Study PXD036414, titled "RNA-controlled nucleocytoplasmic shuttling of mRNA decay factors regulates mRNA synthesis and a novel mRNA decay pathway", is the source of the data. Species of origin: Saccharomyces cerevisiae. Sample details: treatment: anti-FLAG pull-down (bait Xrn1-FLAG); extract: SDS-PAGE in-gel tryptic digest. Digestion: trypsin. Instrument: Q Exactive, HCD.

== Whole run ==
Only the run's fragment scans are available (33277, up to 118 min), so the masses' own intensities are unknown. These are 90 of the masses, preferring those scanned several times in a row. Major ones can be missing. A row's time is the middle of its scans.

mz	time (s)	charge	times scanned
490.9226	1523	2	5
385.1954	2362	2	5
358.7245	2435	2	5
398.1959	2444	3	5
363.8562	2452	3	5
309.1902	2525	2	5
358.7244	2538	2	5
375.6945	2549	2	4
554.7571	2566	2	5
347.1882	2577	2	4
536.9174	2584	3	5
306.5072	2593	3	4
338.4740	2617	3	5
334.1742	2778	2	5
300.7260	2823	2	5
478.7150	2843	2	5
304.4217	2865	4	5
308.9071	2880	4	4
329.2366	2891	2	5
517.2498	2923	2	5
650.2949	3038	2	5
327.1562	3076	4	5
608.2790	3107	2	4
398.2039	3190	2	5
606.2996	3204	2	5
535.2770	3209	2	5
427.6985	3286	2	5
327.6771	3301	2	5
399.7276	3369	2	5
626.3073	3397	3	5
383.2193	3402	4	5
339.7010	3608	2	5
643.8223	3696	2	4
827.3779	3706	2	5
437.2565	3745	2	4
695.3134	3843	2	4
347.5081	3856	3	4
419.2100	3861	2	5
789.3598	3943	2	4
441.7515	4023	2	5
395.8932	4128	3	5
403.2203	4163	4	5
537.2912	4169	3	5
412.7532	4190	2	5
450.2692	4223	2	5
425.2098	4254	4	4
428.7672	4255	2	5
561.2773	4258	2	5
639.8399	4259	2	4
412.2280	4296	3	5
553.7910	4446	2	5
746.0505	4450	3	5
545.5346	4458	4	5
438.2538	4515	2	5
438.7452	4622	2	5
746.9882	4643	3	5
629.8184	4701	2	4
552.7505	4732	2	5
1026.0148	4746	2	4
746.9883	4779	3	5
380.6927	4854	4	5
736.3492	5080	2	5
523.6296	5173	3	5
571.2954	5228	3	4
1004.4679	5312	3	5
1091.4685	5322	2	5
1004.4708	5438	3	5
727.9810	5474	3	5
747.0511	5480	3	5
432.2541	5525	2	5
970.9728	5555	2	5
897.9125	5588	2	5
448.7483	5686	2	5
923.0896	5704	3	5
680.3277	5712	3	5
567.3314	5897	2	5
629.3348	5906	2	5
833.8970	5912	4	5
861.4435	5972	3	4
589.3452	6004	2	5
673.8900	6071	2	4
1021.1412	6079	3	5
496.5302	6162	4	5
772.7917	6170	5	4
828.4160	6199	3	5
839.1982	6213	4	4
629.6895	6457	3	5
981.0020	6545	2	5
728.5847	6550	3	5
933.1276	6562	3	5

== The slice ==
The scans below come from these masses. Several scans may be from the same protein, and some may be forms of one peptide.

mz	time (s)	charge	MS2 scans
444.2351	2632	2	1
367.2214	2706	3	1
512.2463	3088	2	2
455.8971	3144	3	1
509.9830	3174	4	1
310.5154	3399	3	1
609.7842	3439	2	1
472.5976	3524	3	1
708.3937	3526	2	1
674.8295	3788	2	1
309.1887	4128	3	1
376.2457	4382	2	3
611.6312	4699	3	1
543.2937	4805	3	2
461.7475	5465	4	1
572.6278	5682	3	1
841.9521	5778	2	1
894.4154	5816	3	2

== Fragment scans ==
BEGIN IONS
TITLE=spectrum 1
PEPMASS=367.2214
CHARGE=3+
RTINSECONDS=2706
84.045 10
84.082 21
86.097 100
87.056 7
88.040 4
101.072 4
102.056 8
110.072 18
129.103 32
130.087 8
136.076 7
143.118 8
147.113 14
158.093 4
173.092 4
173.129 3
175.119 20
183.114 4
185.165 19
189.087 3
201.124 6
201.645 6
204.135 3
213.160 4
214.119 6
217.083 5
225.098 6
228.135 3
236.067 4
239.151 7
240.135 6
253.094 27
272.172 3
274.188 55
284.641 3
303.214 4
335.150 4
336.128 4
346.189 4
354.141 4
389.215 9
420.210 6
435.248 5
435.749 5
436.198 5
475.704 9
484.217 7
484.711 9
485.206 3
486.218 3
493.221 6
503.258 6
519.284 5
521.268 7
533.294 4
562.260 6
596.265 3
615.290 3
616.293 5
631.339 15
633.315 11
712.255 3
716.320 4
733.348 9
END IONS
Fragment assignments: 147.113 is y1+, 631.339 is y7+, 213.160 is b2+, 129.103 is y1-H2O+, 130.087 is y1-NH3+, 173.092 is y4-NH3++, 435.248 is y9-H2O++, 185.165 is a2+, 84.045 is imm. Q-NH3, 84.082 is imm. K-NH3, 86.097 is imm. L/I, 101.072 is imm. Q, 435.749 is y9-H2O++ isotope
Candidates, best first:
* LVQKPTAAGSK (prob. 0.90)
Protein: Actin-binding protein (ABP1, P15891)
Probably mixed in: LDHTENDVR (3+), giving 175.119 is y1+, 274.188 is y2+, 389.215 is y3+, 503.258 is y4+, 596.265 is b5+, 733.348 is y6+

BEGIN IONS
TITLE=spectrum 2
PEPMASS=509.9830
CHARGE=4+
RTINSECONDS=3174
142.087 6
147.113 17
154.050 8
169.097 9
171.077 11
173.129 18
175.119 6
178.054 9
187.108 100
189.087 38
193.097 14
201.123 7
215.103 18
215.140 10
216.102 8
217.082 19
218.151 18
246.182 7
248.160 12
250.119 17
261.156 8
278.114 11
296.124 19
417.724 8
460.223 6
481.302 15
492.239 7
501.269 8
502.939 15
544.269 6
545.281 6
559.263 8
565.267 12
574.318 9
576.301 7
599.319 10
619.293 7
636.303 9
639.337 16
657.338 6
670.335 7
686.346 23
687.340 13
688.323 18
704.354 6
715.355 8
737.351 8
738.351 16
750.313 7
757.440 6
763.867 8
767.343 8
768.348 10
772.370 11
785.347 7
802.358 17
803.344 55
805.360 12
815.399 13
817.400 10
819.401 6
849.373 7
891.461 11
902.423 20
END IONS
Fragment assignments: 147.113 is y1+, 246.182 is y2+, 599.319 is y5+, 686.346 is y6+, 815.399 is y7+, 902.423 is y8+, 715.355 is y13++, 772.370 is y14++, 217.082 is b2+, 492.239 is y9-H2O++, 763.867 is y14-NH3++, 189.087 is a2+
Candidates, best first:
* SENYNADKNVSESSEHVK (prob. 0.99)
Protein: U1 small nuclear ribonucleoprotein component SNU71 (SNU71, P53207)

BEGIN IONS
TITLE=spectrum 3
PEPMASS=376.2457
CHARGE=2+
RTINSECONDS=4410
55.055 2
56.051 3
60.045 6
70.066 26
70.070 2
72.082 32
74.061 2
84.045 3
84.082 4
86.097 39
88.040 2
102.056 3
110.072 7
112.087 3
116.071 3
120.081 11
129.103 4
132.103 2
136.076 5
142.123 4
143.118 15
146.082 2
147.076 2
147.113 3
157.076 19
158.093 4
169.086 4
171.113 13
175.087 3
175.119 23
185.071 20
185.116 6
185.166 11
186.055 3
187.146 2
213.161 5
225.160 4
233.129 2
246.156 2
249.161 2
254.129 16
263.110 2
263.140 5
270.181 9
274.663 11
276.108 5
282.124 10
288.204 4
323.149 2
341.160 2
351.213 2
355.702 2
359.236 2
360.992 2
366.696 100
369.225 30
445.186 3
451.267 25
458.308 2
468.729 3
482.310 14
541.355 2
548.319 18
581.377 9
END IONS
Fragment assignments: 175.119 is y1+, 369.225 is y3+, 482.310 is y4+, 581.377 is y5+, 171.113 is b2+, 270.181 is b3+, 158.093 is y1-NH3+, 351.213 is y3-H2O+, 143.118 is a2+, 70.066 is imm. P, 72.082 is imm. V, 86.097 is imm. L/I, 112.087 is imm. R-NH3
Candidates, best first:
* GLVIPPR (prob. 0.90)
Protein: Putative proline--tRNA ligase YHR020W (YHR020W, P38708)

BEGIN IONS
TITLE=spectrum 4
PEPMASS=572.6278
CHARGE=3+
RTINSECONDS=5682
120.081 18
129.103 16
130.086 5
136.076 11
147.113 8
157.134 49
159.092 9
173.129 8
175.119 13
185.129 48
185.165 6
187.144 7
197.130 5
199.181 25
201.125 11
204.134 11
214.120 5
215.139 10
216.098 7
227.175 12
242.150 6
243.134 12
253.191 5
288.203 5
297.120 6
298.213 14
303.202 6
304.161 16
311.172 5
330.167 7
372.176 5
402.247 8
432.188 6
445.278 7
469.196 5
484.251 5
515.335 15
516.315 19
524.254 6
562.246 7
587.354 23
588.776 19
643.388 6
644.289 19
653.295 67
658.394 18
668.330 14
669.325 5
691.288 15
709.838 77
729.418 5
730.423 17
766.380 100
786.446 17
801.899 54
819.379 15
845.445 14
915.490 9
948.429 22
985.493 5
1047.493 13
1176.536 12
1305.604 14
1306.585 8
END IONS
Fragment assignments: 175.119 is y1+, 304.161 is y2+, 562.246 is y4+, 691.288 is y5+, 819.379 is y6+, 948.429 is y7+, 1047.493 is y8+, 524.254 is y8++, 1176.536 is y9+, 588.776 is y9++, 653.295 is y10++, 709.838 is y11++, 766.380 is y12++, 801.899 is y13++, 185.129 is b2+, 298.213 is b3+, 644.289 is y10-H2O++, 157.134 is a2+, 199.181 is internal LI-CO, 215.139 is internal IE-CO, 227.175 is internal LI, 243.134 is internal IE, 372.176 is internal IEE
Candidates, best first:
* LALIEEVEKEEEER (prob. 0.99)
Protein: Protein KRI1 (KRI1, P42846)

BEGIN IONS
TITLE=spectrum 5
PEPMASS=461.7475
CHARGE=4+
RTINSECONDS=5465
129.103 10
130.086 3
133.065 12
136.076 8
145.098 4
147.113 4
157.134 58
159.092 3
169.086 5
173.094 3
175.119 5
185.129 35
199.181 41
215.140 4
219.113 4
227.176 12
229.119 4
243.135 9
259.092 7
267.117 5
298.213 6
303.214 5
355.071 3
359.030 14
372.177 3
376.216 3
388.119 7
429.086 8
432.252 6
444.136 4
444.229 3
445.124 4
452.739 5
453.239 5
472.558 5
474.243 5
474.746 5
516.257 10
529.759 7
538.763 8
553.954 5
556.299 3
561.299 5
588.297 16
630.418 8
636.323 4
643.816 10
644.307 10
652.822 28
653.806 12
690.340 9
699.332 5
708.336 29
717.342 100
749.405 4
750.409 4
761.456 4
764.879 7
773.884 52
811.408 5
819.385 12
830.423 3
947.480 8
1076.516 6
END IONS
Against scan 4, the neutral mass is about 128.10 Da heavier. Recurring here: that scan's b2+ and b3+. Moved by the same mass: scan 4's y1+ to 303.214 (y2+ here), y2+ to 432.252 (y3+ here), y4+ to 690.340 (y5+ here), y5+ to 819.385 (y6+ here), y6+ to 947.480 (y7+ here).
Fragment assignments: 147.113 is y1+, 303.214 is y2+, 432.252 is y3+, 561.299 is y4+, 690.340 is y5+, 819.385 is y6+, 947.480 is y7+, 474.243 is y7++, 1076.516 is y8+, 538.763 is y8++, 588.297 is y9++, 652.822 is y10++, 717.342 is y11++, 773.884 is y12++, 516.257 is y12+++, 830.423 is y13++, 553.954 is y13+++, 185.129 is b2+, 298.213 is b3+, 129.103 is y1-H2O+, 130.086 is y1-NH3+, 529.759 is y8-H2O++, 643.816 is y10-H2O++, 644.307 is y10-NH3++, 708.336 is y11-H2O++, 764.879 is y12-H2O++, 157.134 is a2+, 199.181 is internal LI-CO, 215.140 is internal IE-CO, 227.176 is internal LI, 229.119 is internal EV, 243.135 is internal IE, 259.092 is internal EE, 372.177 is internal IEE
Candidates, best first:
* LALIEEVEKEEEERK (prob. 0.99)
Protein: Protein KRI1 (KRI1, P42846)

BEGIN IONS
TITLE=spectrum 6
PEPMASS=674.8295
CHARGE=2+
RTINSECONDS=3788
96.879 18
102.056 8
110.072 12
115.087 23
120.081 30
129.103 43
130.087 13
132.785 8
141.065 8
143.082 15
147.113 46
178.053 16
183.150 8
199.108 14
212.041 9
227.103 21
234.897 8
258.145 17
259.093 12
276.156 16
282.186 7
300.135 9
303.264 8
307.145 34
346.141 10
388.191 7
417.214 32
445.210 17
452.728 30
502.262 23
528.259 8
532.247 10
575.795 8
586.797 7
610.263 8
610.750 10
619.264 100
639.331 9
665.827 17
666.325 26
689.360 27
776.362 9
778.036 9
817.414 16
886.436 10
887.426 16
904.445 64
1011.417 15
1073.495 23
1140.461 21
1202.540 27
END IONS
Fragment assignments: 147.113 is y1+, 276.156 is y2+, 689.360 is y5+, 817.414 is y6+, 904.445 is y7+, 452.728 is y7++, 502.262 is y8++, 575.795 is y9++, 346.141 is b3+, 445.210 is b4+, 532.247 is b5+, 1073.495 is b9+, 1202.540 is b10+, 129.103 is y1-H2O+, 130.087 is y1-NH3+, 258.145 is y2-H2O+, 886.436 is y7-H2O+, 887.426 is y7-NH3+, 528.259 is b9-H2O++, 417.214 is a4+, 665.827 is precursor-H2O++, 666.325 is precursor-NH3++, 259.093 is internal EE, 102.056 is imm. E, 120.081 is imm. F
Candidates, best first:
* [Gln->pyro-Glu]-QSFVSQQREEK (prob. 0.99)
Protein: Protein KRI1 (KRI1, P42846)

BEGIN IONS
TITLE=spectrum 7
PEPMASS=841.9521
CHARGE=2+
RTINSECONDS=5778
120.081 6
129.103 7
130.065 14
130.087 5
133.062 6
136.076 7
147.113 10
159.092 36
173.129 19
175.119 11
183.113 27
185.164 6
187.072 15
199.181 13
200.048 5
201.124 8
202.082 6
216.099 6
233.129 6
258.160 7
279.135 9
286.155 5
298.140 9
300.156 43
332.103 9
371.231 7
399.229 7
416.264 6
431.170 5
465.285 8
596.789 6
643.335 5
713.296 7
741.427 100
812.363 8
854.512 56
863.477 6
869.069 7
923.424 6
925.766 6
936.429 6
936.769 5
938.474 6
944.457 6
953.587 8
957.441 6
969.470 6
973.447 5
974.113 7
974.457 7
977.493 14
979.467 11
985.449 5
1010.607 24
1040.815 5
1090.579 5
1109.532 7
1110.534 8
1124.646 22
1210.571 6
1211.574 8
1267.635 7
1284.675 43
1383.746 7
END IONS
Fragment assignments: 175.119 is y1+, 416.264 is y3+, 741.427 is y6+, 854.512 is y7+, 953.587 is y8+, 1010.607 is y9+, 1124.646 is y10+, 1284.675 is y11+, 1383.746 is y12+, 187.072 is b2+, 300.156 is b3+, 399.229 is b4+, 1267.635 is b12+, 713.296 is b7-NH3+, 812.363 is b8-NH3+, 371.231 is a4+, 332.103 is internal C[Carbamidomethyl]NG, 431.170 is internal VC[Carbamidomethyl]NG
Candidates, best first:
* GELVC[Carbamidomethyl]NGVLPIDQLR (prob. 0.99)
Protein: Large subunit GTPase 1 (LSG1, P53145)

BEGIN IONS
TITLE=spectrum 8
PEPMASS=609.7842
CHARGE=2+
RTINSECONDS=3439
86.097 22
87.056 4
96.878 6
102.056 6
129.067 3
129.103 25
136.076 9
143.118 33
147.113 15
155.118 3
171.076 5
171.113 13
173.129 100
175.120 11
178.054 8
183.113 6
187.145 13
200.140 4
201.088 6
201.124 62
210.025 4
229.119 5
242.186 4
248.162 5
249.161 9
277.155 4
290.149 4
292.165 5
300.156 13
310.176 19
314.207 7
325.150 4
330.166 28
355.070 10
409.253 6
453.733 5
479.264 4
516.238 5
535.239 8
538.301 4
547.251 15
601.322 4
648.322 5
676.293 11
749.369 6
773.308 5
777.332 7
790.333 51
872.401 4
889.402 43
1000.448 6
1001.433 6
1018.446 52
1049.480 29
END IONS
Fragment assignments: 175.120 is y1+, 290.149 is y2+, 547.251 is y4+, 676.293 is y5+, 790.333 is y6+, 889.402 is y7+, 1018.446 is y8+, 201.124 is b2+, 330.166 is b3+, 773.308 is y6-NH3+, 183.113 is b2-H2O+, 173.129 is a2+, 229.119 is internal EV, 86.097 is imm. L/I, 87.056 is imm. N, 102.056 is imm. E
Candidates, best first:
* SIEVNEEQDR (prob. 0.99)
Protein: Ribosome assembly protein RRB1 (RRB1, Q04225)

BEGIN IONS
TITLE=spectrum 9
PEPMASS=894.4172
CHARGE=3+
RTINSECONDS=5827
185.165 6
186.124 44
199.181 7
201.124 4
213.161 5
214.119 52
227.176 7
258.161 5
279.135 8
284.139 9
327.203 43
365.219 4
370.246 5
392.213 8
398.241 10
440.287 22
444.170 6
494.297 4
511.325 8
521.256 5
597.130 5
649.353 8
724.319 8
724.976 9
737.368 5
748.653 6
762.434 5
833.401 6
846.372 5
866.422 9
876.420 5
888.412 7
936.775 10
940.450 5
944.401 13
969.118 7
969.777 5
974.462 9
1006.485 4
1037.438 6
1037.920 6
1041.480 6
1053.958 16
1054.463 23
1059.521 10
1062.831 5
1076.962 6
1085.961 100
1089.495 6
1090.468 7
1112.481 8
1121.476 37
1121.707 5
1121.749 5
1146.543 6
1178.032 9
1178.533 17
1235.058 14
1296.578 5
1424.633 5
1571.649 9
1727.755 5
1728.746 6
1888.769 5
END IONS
Fragment assignments: 392.213 is y4+, 521.256 is y5+, 649.353 is y6+, 762.434 is y7+, 1424.633 is y12+, 1571.649 is y13+, 1727.755 is y15+, 944.401 is y16++, 1037.438 is y17++, 1085.961 is y18++, 1121.476 is y19++, 1178.032 is y20++, 214.119 is b2+, 327.203 is b3+, 440.287 is b4+, 511.325 is b5+, 201.124 is y2-NH3+, 1053.958 is y18-CH4SO++, 1076.962 is y18-H2O++, 1112.481 is y19-H2O++, 494.297 is b5-NH3+, 186.124 is a2+, 888.412 is precursor-H2O+++, 185.165 is internal VI-CO, 199.181 is internal IL-CO, 213.161 is internal VI, 227.176 is internal IL, 284.139 is internal PW, 444.170 is internal PWC[Carbamidomethyl], 1054.463 is y18-CH4SO++ isotope, 1178.533 is y20++ isotope, 1728.746 is y15+ isotope
Candidates, best first:
* NVILAPWC[Carbamidomethyl]GVM[Oxidation]EC[Carbamidomethyl]EEDIKESSAK (prob. 0.99)
Protein: Putative proline--tRNA ligase YHR020W (YHR020W, P38708)

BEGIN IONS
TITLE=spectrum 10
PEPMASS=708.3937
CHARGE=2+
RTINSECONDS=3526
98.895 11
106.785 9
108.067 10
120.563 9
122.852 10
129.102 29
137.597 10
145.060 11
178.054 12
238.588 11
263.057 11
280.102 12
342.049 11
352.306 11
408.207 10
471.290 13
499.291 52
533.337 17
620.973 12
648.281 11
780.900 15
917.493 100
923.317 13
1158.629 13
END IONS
Fragment assignments: 533.337 is y5+, 917.493 is y9+, 1158.629 is y12+, 499.291 is b5+, 129.102 is y1-H2O+, 471.290 is a5+
Candidates, best first:
* KEAAVPATDTATIK (prob. 0.60)
Protein: Protein KRI1 (KRI1, P42846), if the peptide is right

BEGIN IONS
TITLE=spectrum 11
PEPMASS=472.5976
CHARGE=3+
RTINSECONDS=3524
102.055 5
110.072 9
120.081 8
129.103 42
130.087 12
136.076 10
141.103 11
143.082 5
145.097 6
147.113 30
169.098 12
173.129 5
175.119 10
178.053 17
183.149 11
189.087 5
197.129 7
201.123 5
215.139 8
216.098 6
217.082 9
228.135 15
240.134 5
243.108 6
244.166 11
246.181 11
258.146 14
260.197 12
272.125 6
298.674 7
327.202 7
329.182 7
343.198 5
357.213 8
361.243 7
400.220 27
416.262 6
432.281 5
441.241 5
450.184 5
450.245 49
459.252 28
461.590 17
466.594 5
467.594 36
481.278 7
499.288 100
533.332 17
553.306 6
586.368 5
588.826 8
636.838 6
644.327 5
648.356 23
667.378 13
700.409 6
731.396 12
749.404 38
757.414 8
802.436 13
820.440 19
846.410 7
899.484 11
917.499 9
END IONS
Fragment assignments: 147.113 is y1+, 260.197 is y2+, 361.243 is y3+, 432.281 is y4+, 533.332 is y5+, 648.356 is y6+, 749.404 is y7+, 820.440 is y8+, 917.499 is y9+, 459.252 is y9++, 258.146 is b2+, 329.182 is b3+, 400.220 is b4+, 499.288 is b5+, 298.674 is b6++, 667.378 is b7+, 129.103 is y1-H2O+, 130.087 is y1-NH3+, 731.396 is y7-H2O+, 802.436 is y8-H2O+, 899.484 is y9-H2O+, 450.245 is y9-H2O++, 240.134 is b2-H2O+, 481.278 is b5-H2O+, 466.594 is precursor-H2O+++, 141.103 is internal PA-CO, 143.082 is internal AA, 169.098 is internal PA, 189.087 is internal TD-CO, 197.129 is internal VP, 215.139 is internal TI, 217.082 is internal TD, 272.125 is internal EAA, 102.055 is imm. E
Candidates, best first:
* KEAAVPATDTATIK (prob. 0.99)
Protein: Protein KRI1 (KRI1, P42846)

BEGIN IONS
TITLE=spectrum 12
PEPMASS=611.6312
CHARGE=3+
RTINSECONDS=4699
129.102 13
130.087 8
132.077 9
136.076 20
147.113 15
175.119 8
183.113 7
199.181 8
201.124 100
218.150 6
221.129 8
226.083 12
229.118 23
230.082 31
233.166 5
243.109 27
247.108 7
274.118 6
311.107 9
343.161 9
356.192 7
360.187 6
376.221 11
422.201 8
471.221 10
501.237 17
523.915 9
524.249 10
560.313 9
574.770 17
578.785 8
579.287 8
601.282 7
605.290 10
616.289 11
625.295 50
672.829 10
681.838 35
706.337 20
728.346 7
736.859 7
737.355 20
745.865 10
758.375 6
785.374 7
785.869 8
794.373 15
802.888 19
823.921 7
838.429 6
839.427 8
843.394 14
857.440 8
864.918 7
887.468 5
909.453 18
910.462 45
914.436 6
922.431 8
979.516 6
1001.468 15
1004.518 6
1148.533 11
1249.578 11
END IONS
Fragment assignments: 147.113 is y1+, 376.221 is y3+, 605.290 is y6+, 706.337 is y7+, 843.394 is y8+, 422.201 is y8++, 914.436 is y9+, 1001.468 is y10+, 501.237 is y10++, 1148.533 is y11+, 574.770 is y11++, 1249.578 is y12+, 625.295 is y12++, 681.838 is y13++, 745.865 is y14++, 802.888 is y15++, 229.118 is b2+, 343.161 is b3+, 471.221 is b4+, 129.102 is y1-H2O+, 130.087 is y1-NH3+, 616.289 is y12-H2O++, 672.829 is y13-H2O++, 736.859 is y14-H2O++, 737.355 is y14-NH3++, 794.373 is y15-NH3++, 201.124 is a2+, 243.109 is internal NQ, 356.192 is internal LNQ
Candidates, best first:
* DLNQLTFSAHTGGDTQK (prob. 0.99)
Protein: Large subunit GTPase 1 (LSG1, P53145)

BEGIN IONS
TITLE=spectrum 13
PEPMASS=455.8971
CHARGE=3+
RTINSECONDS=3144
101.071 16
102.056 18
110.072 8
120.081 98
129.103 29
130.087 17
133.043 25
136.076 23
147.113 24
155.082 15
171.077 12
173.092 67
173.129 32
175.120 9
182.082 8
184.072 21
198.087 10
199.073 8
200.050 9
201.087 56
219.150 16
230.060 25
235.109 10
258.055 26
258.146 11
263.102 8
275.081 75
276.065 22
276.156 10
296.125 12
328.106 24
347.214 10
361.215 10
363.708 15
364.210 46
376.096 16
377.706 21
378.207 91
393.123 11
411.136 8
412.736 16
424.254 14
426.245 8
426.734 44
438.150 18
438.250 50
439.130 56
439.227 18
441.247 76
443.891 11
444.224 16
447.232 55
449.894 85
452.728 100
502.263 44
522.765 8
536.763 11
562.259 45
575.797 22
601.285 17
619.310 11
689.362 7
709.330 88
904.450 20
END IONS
Against scan 6, this peptide measures about 17.03 Da heavier. The peaks in common include scan 6's y1+, y2+, y5+, y7+, y7++, y8++ and y9++.
Fragment assignments: 147.113 is y1+, 276.156 is y2+, 689.362 is y5+, 904.450 is y7+, 452.728 is y7++, 502.263 is y8++, 575.797 is y9++, 619.310 is y10++, 129.103 is y1-H2O+, 130.087 is y1-NH3+, 258.146 is y2-H2O+, 198.087 is b2-H2O+, 199.073 is b2-NH3+, 444.224 is b4-H2O+, 536.763 is b9-H2O++, 601.285 is b10-H2O++, 101.071 is a1+, 449.894 is precursor-H2O+++, 102.056 is imm. E, 120.081 is imm. F
Candidates, best first:
* QSFVSQQREEK (prob. 0.99)
Protein: Protein KRI1 (KRI1, P42846)

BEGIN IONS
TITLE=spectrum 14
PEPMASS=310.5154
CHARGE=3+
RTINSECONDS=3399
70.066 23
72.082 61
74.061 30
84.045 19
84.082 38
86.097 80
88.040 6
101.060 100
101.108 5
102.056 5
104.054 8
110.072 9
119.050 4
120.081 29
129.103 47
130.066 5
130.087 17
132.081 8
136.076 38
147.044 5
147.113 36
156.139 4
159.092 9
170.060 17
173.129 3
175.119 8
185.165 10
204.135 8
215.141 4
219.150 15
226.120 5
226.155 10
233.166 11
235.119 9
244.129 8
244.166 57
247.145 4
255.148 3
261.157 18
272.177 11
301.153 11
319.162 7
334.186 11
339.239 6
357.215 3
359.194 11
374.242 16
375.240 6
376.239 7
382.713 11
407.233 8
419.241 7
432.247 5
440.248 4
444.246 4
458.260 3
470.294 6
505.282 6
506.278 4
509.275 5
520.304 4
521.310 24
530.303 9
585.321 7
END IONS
Fragment assignments: 147.113 is y1+, 74.061 is y1++, 244.166 is y2+, 359.194 is y3+, 458.260 is b4+, 129.103 is y1-H2O+, 130.087 is y1-NH3+, 226.155 is y2-H2O+, 440.248 is b4-H2O+, 357.215 is internal DKL, 70.066 is imm. P, 84.082 is imm. K-NH3, 86.097 is imm. L/I, 88.040 is imm. D, 101.108 is imm. K
Candidates, best first:
* TDKLLDPK (prob. 0.95)
Protein: Protein KRI1 (KRI1, P42846)

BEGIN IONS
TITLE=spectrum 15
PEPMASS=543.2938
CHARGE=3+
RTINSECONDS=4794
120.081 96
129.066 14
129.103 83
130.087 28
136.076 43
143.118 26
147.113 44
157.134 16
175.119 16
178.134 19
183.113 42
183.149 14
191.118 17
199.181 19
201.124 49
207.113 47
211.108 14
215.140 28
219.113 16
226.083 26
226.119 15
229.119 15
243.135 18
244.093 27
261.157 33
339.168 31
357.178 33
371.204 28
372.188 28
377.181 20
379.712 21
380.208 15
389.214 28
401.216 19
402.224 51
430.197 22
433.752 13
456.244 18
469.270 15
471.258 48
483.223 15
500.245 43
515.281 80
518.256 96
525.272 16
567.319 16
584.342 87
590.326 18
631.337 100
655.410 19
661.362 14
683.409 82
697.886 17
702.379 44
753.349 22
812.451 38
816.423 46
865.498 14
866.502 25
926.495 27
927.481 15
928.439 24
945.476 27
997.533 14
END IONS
Fragment assignments: 147.113 is y1+, 261.157 is y2+, 389.214 is y3+, 518.256 is y4+, 631.337 is y5+, 702.379 is y6+, 816.423 is y7+, 471.258 is b4+, 584.342 is b5+, 683.409 is b6+, 812.451 is b7+, 926.495 is b8+, 997.533 is b9+, 129.103 is y1-H2O+, 130.087 is y1-NH3+, 371.204 is y3-H2O+, 372.188 is y3-NH3+, 500.245 is y4-H2O+, 928.439 is y8-NH3+, 567.319 is b5-NH3+, 655.410 is a6+, 201.124 is internal VE-CO, 211.108 is internal VE-H2O, 215.140 is internal EL-CO, 226.083 is internal NE-H2O, 229.119 is internal VE, 243.135 is internal EL, 244.093 is internal NE, 339.168 is internal NEL-H2O, 357.178 is internal NEL, 456.244 is internal VNEL
Candidates, best first:
* KVNELVENALEQNK (prob. 0.99)
Protein: Protein KRI1 (KRI1, P42846)

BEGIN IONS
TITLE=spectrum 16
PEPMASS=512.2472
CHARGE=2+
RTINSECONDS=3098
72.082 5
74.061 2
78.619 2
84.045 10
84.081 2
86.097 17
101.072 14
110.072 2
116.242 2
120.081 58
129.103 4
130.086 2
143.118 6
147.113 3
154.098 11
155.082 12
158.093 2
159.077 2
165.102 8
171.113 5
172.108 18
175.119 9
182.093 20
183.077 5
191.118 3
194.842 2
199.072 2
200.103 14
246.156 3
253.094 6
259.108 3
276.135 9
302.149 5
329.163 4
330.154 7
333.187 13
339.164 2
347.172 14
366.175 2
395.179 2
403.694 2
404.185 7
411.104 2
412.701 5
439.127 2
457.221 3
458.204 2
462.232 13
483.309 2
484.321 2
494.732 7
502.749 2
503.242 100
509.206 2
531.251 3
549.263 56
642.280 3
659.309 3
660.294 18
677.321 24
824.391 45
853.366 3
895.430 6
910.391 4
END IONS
Fragment assignments: 175.119 is y1+, 246.156 is y2+, 333.187 is y3+, 462.232 is y4+, 549.263 is y5+, 677.321 is y6+, 339.164 is y6++, 824.391 is y7+, 412.701 is y7++, 895.430 is y8+, 200.103 is b2+, 347.172 is b3+, 158.093 is y1-NH3+, 531.251 is y5-H2O+, 659.309 is y6-H2O+, 660.294 is y6-NH3+, 403.694 is y7-H2O++, 404.185 is y7-NH3++, 182.093 is b2-H2O+, 183.077 is b2-NH3+, 329.163 is b3-H2O+, 457.221 is b4-H2O+, 458.204 is b4-NH3+, 101.072 is a1+, 172.108 is a2+, 503.242 is precursor-H2O++, 159.077 is internal SA, 276.135 is internal FQ, 84.045 is imm. E-H2O, 120.081 is imm. F
Candidates, best first:
* QAFQSESAR (prob. 0.99)
Protein: Putative proline--tRNA ligase YHR020W (YHR020W, P38708)

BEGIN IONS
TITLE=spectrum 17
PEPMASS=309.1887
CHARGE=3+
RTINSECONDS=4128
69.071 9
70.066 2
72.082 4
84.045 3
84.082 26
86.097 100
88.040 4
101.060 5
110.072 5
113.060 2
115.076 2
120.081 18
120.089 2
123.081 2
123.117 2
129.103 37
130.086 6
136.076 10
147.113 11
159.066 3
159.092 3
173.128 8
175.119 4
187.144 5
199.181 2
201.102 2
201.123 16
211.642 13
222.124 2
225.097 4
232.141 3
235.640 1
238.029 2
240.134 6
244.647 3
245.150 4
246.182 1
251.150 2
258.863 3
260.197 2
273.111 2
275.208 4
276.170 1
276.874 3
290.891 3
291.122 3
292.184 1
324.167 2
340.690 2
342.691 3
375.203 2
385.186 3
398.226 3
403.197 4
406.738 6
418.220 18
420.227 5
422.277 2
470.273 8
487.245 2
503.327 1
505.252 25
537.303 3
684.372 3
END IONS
Fragment assignments: 147.113 is y1+, 275.208 is y2+, 422.277 is y3+, 211.642 is y3++, 537.303 is y4+, 684.372 is y5+, 342.691 is y5++, 406.738 is y6++, 129.103 is y1-H2O+, 130.086 is y1-NH3+, 398.226 is y6-NH3++, 84.082 is imm. K-NH3, 86.097 is imm. L/I, 88.040 is imm. D, 120.081 is imm. F
Candidates, best first:
* IKFDFKK (prob. 0.99)
Protein: U1 small nuclear ribonucleoprotein component SNU71 (SNU71, P53207)

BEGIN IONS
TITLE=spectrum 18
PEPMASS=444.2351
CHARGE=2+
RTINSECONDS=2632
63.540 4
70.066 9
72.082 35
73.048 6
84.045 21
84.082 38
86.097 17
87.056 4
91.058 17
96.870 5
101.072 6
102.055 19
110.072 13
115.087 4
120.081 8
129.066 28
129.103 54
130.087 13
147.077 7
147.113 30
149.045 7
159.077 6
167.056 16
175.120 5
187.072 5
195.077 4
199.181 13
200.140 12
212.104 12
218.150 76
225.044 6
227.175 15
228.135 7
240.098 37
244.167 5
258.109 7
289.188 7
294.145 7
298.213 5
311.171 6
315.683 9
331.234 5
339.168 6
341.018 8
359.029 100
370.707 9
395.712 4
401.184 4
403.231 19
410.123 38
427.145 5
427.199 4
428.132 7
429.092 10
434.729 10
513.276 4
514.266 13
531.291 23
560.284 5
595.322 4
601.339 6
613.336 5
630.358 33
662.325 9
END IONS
Fragment assignments: 147.113 is y1+, 218.150 is y2+, 289.188 is y3+, 403.231 is y4+, 531.291 is y5+, 630.358 is y6+, 315.683 is y6++, 258.109 is b2+, 129.103 is y1-H2O+, 130.087 is y1-NH3+, 200.140 is y2-H2O+, 514.266 is y5-NH3+, 613.336 is y6-NH3+, 240.098 is b2-H2O+, 339.168 is b3-H2O+, 102.055 is a1+, 72.082 is imm. V, 84.045 is imm. E-H2O, 84.082 is imm. K-NH3, 87.056 is imm. N, 101.072 is imm. Q
Candidates, best first:
* EQVQNAAK (prob. 0.99)
Protein: Large subunit GTPase 1 (LSG1, P53145)

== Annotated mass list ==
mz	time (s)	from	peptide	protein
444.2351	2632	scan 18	EQVQNAAK	LSG1
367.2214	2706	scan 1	LVQKPTAAGSK	ABP1
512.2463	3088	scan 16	QAFQSESAR	YHR020W
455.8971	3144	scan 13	QSFVSQQREEK	KRI1
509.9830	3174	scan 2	SENYNADKNVSESSEHVK	SNU71
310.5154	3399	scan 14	TDKLLDPK	KRI1
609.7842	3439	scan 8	SIEVNEEQDR	RRB1
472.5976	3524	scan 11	KEAAVPATDTATIK	KRI1
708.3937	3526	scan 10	KEAAVPATDTATIK (uncertain)	KRI1, if the peptide is right
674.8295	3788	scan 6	[Gln->pyro-Glu]-QSFVSQQREEK	KRI1
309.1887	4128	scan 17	IKFDFKK	SNU71
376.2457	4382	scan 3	GLVIPPR	YHR020W
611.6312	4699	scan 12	DLNQLTFSAHTGGDTQK	LSG1
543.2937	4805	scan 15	KVNELVENALEQNK	KRI1
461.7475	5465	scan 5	LALIEEVEKEEEERK	KRI1
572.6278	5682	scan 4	LALIEEVEKEEEER	KRI1
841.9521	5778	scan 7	GELVC[Carbamidomethyl]NGVLPIDQLR	LSG1
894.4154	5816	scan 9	NVILAPWC[Carbamidomethyl]GVM[Oxidation]EC[Carbamidomethyl]EEDIKESSAK	YHR020W

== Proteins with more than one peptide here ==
- Scans 2 and 17: 2 peptides of U1 small nuclear ribonucleoprotein component SNU71 (SNU71, P53207). These scans cover residues 480-504 of its 620 residues.
- Scans 3, 9 and 16: 3 peptides of Putative proline--tRNA ligase YHR020W (YHR020W, P38708). These scans cover residues 76-84, 464-470 and 613-635 of its 688 residues.
- Scans 4, 5, 6, 11, 13, 14 and 15: 6 peptides of Protein KRI1 (KRI1, P42846). These scans cover residues 17-30, 92-99, 155-165 and 439-467 of its 591 residues. Scan 10 may belong here too.
- Scans 7, 12 and 18: 3 peptides of Large subunit GTPase 1 (LSG1, P53145). These scans cover residues 401-415, 535-542 and 554-570 of its 640 residues.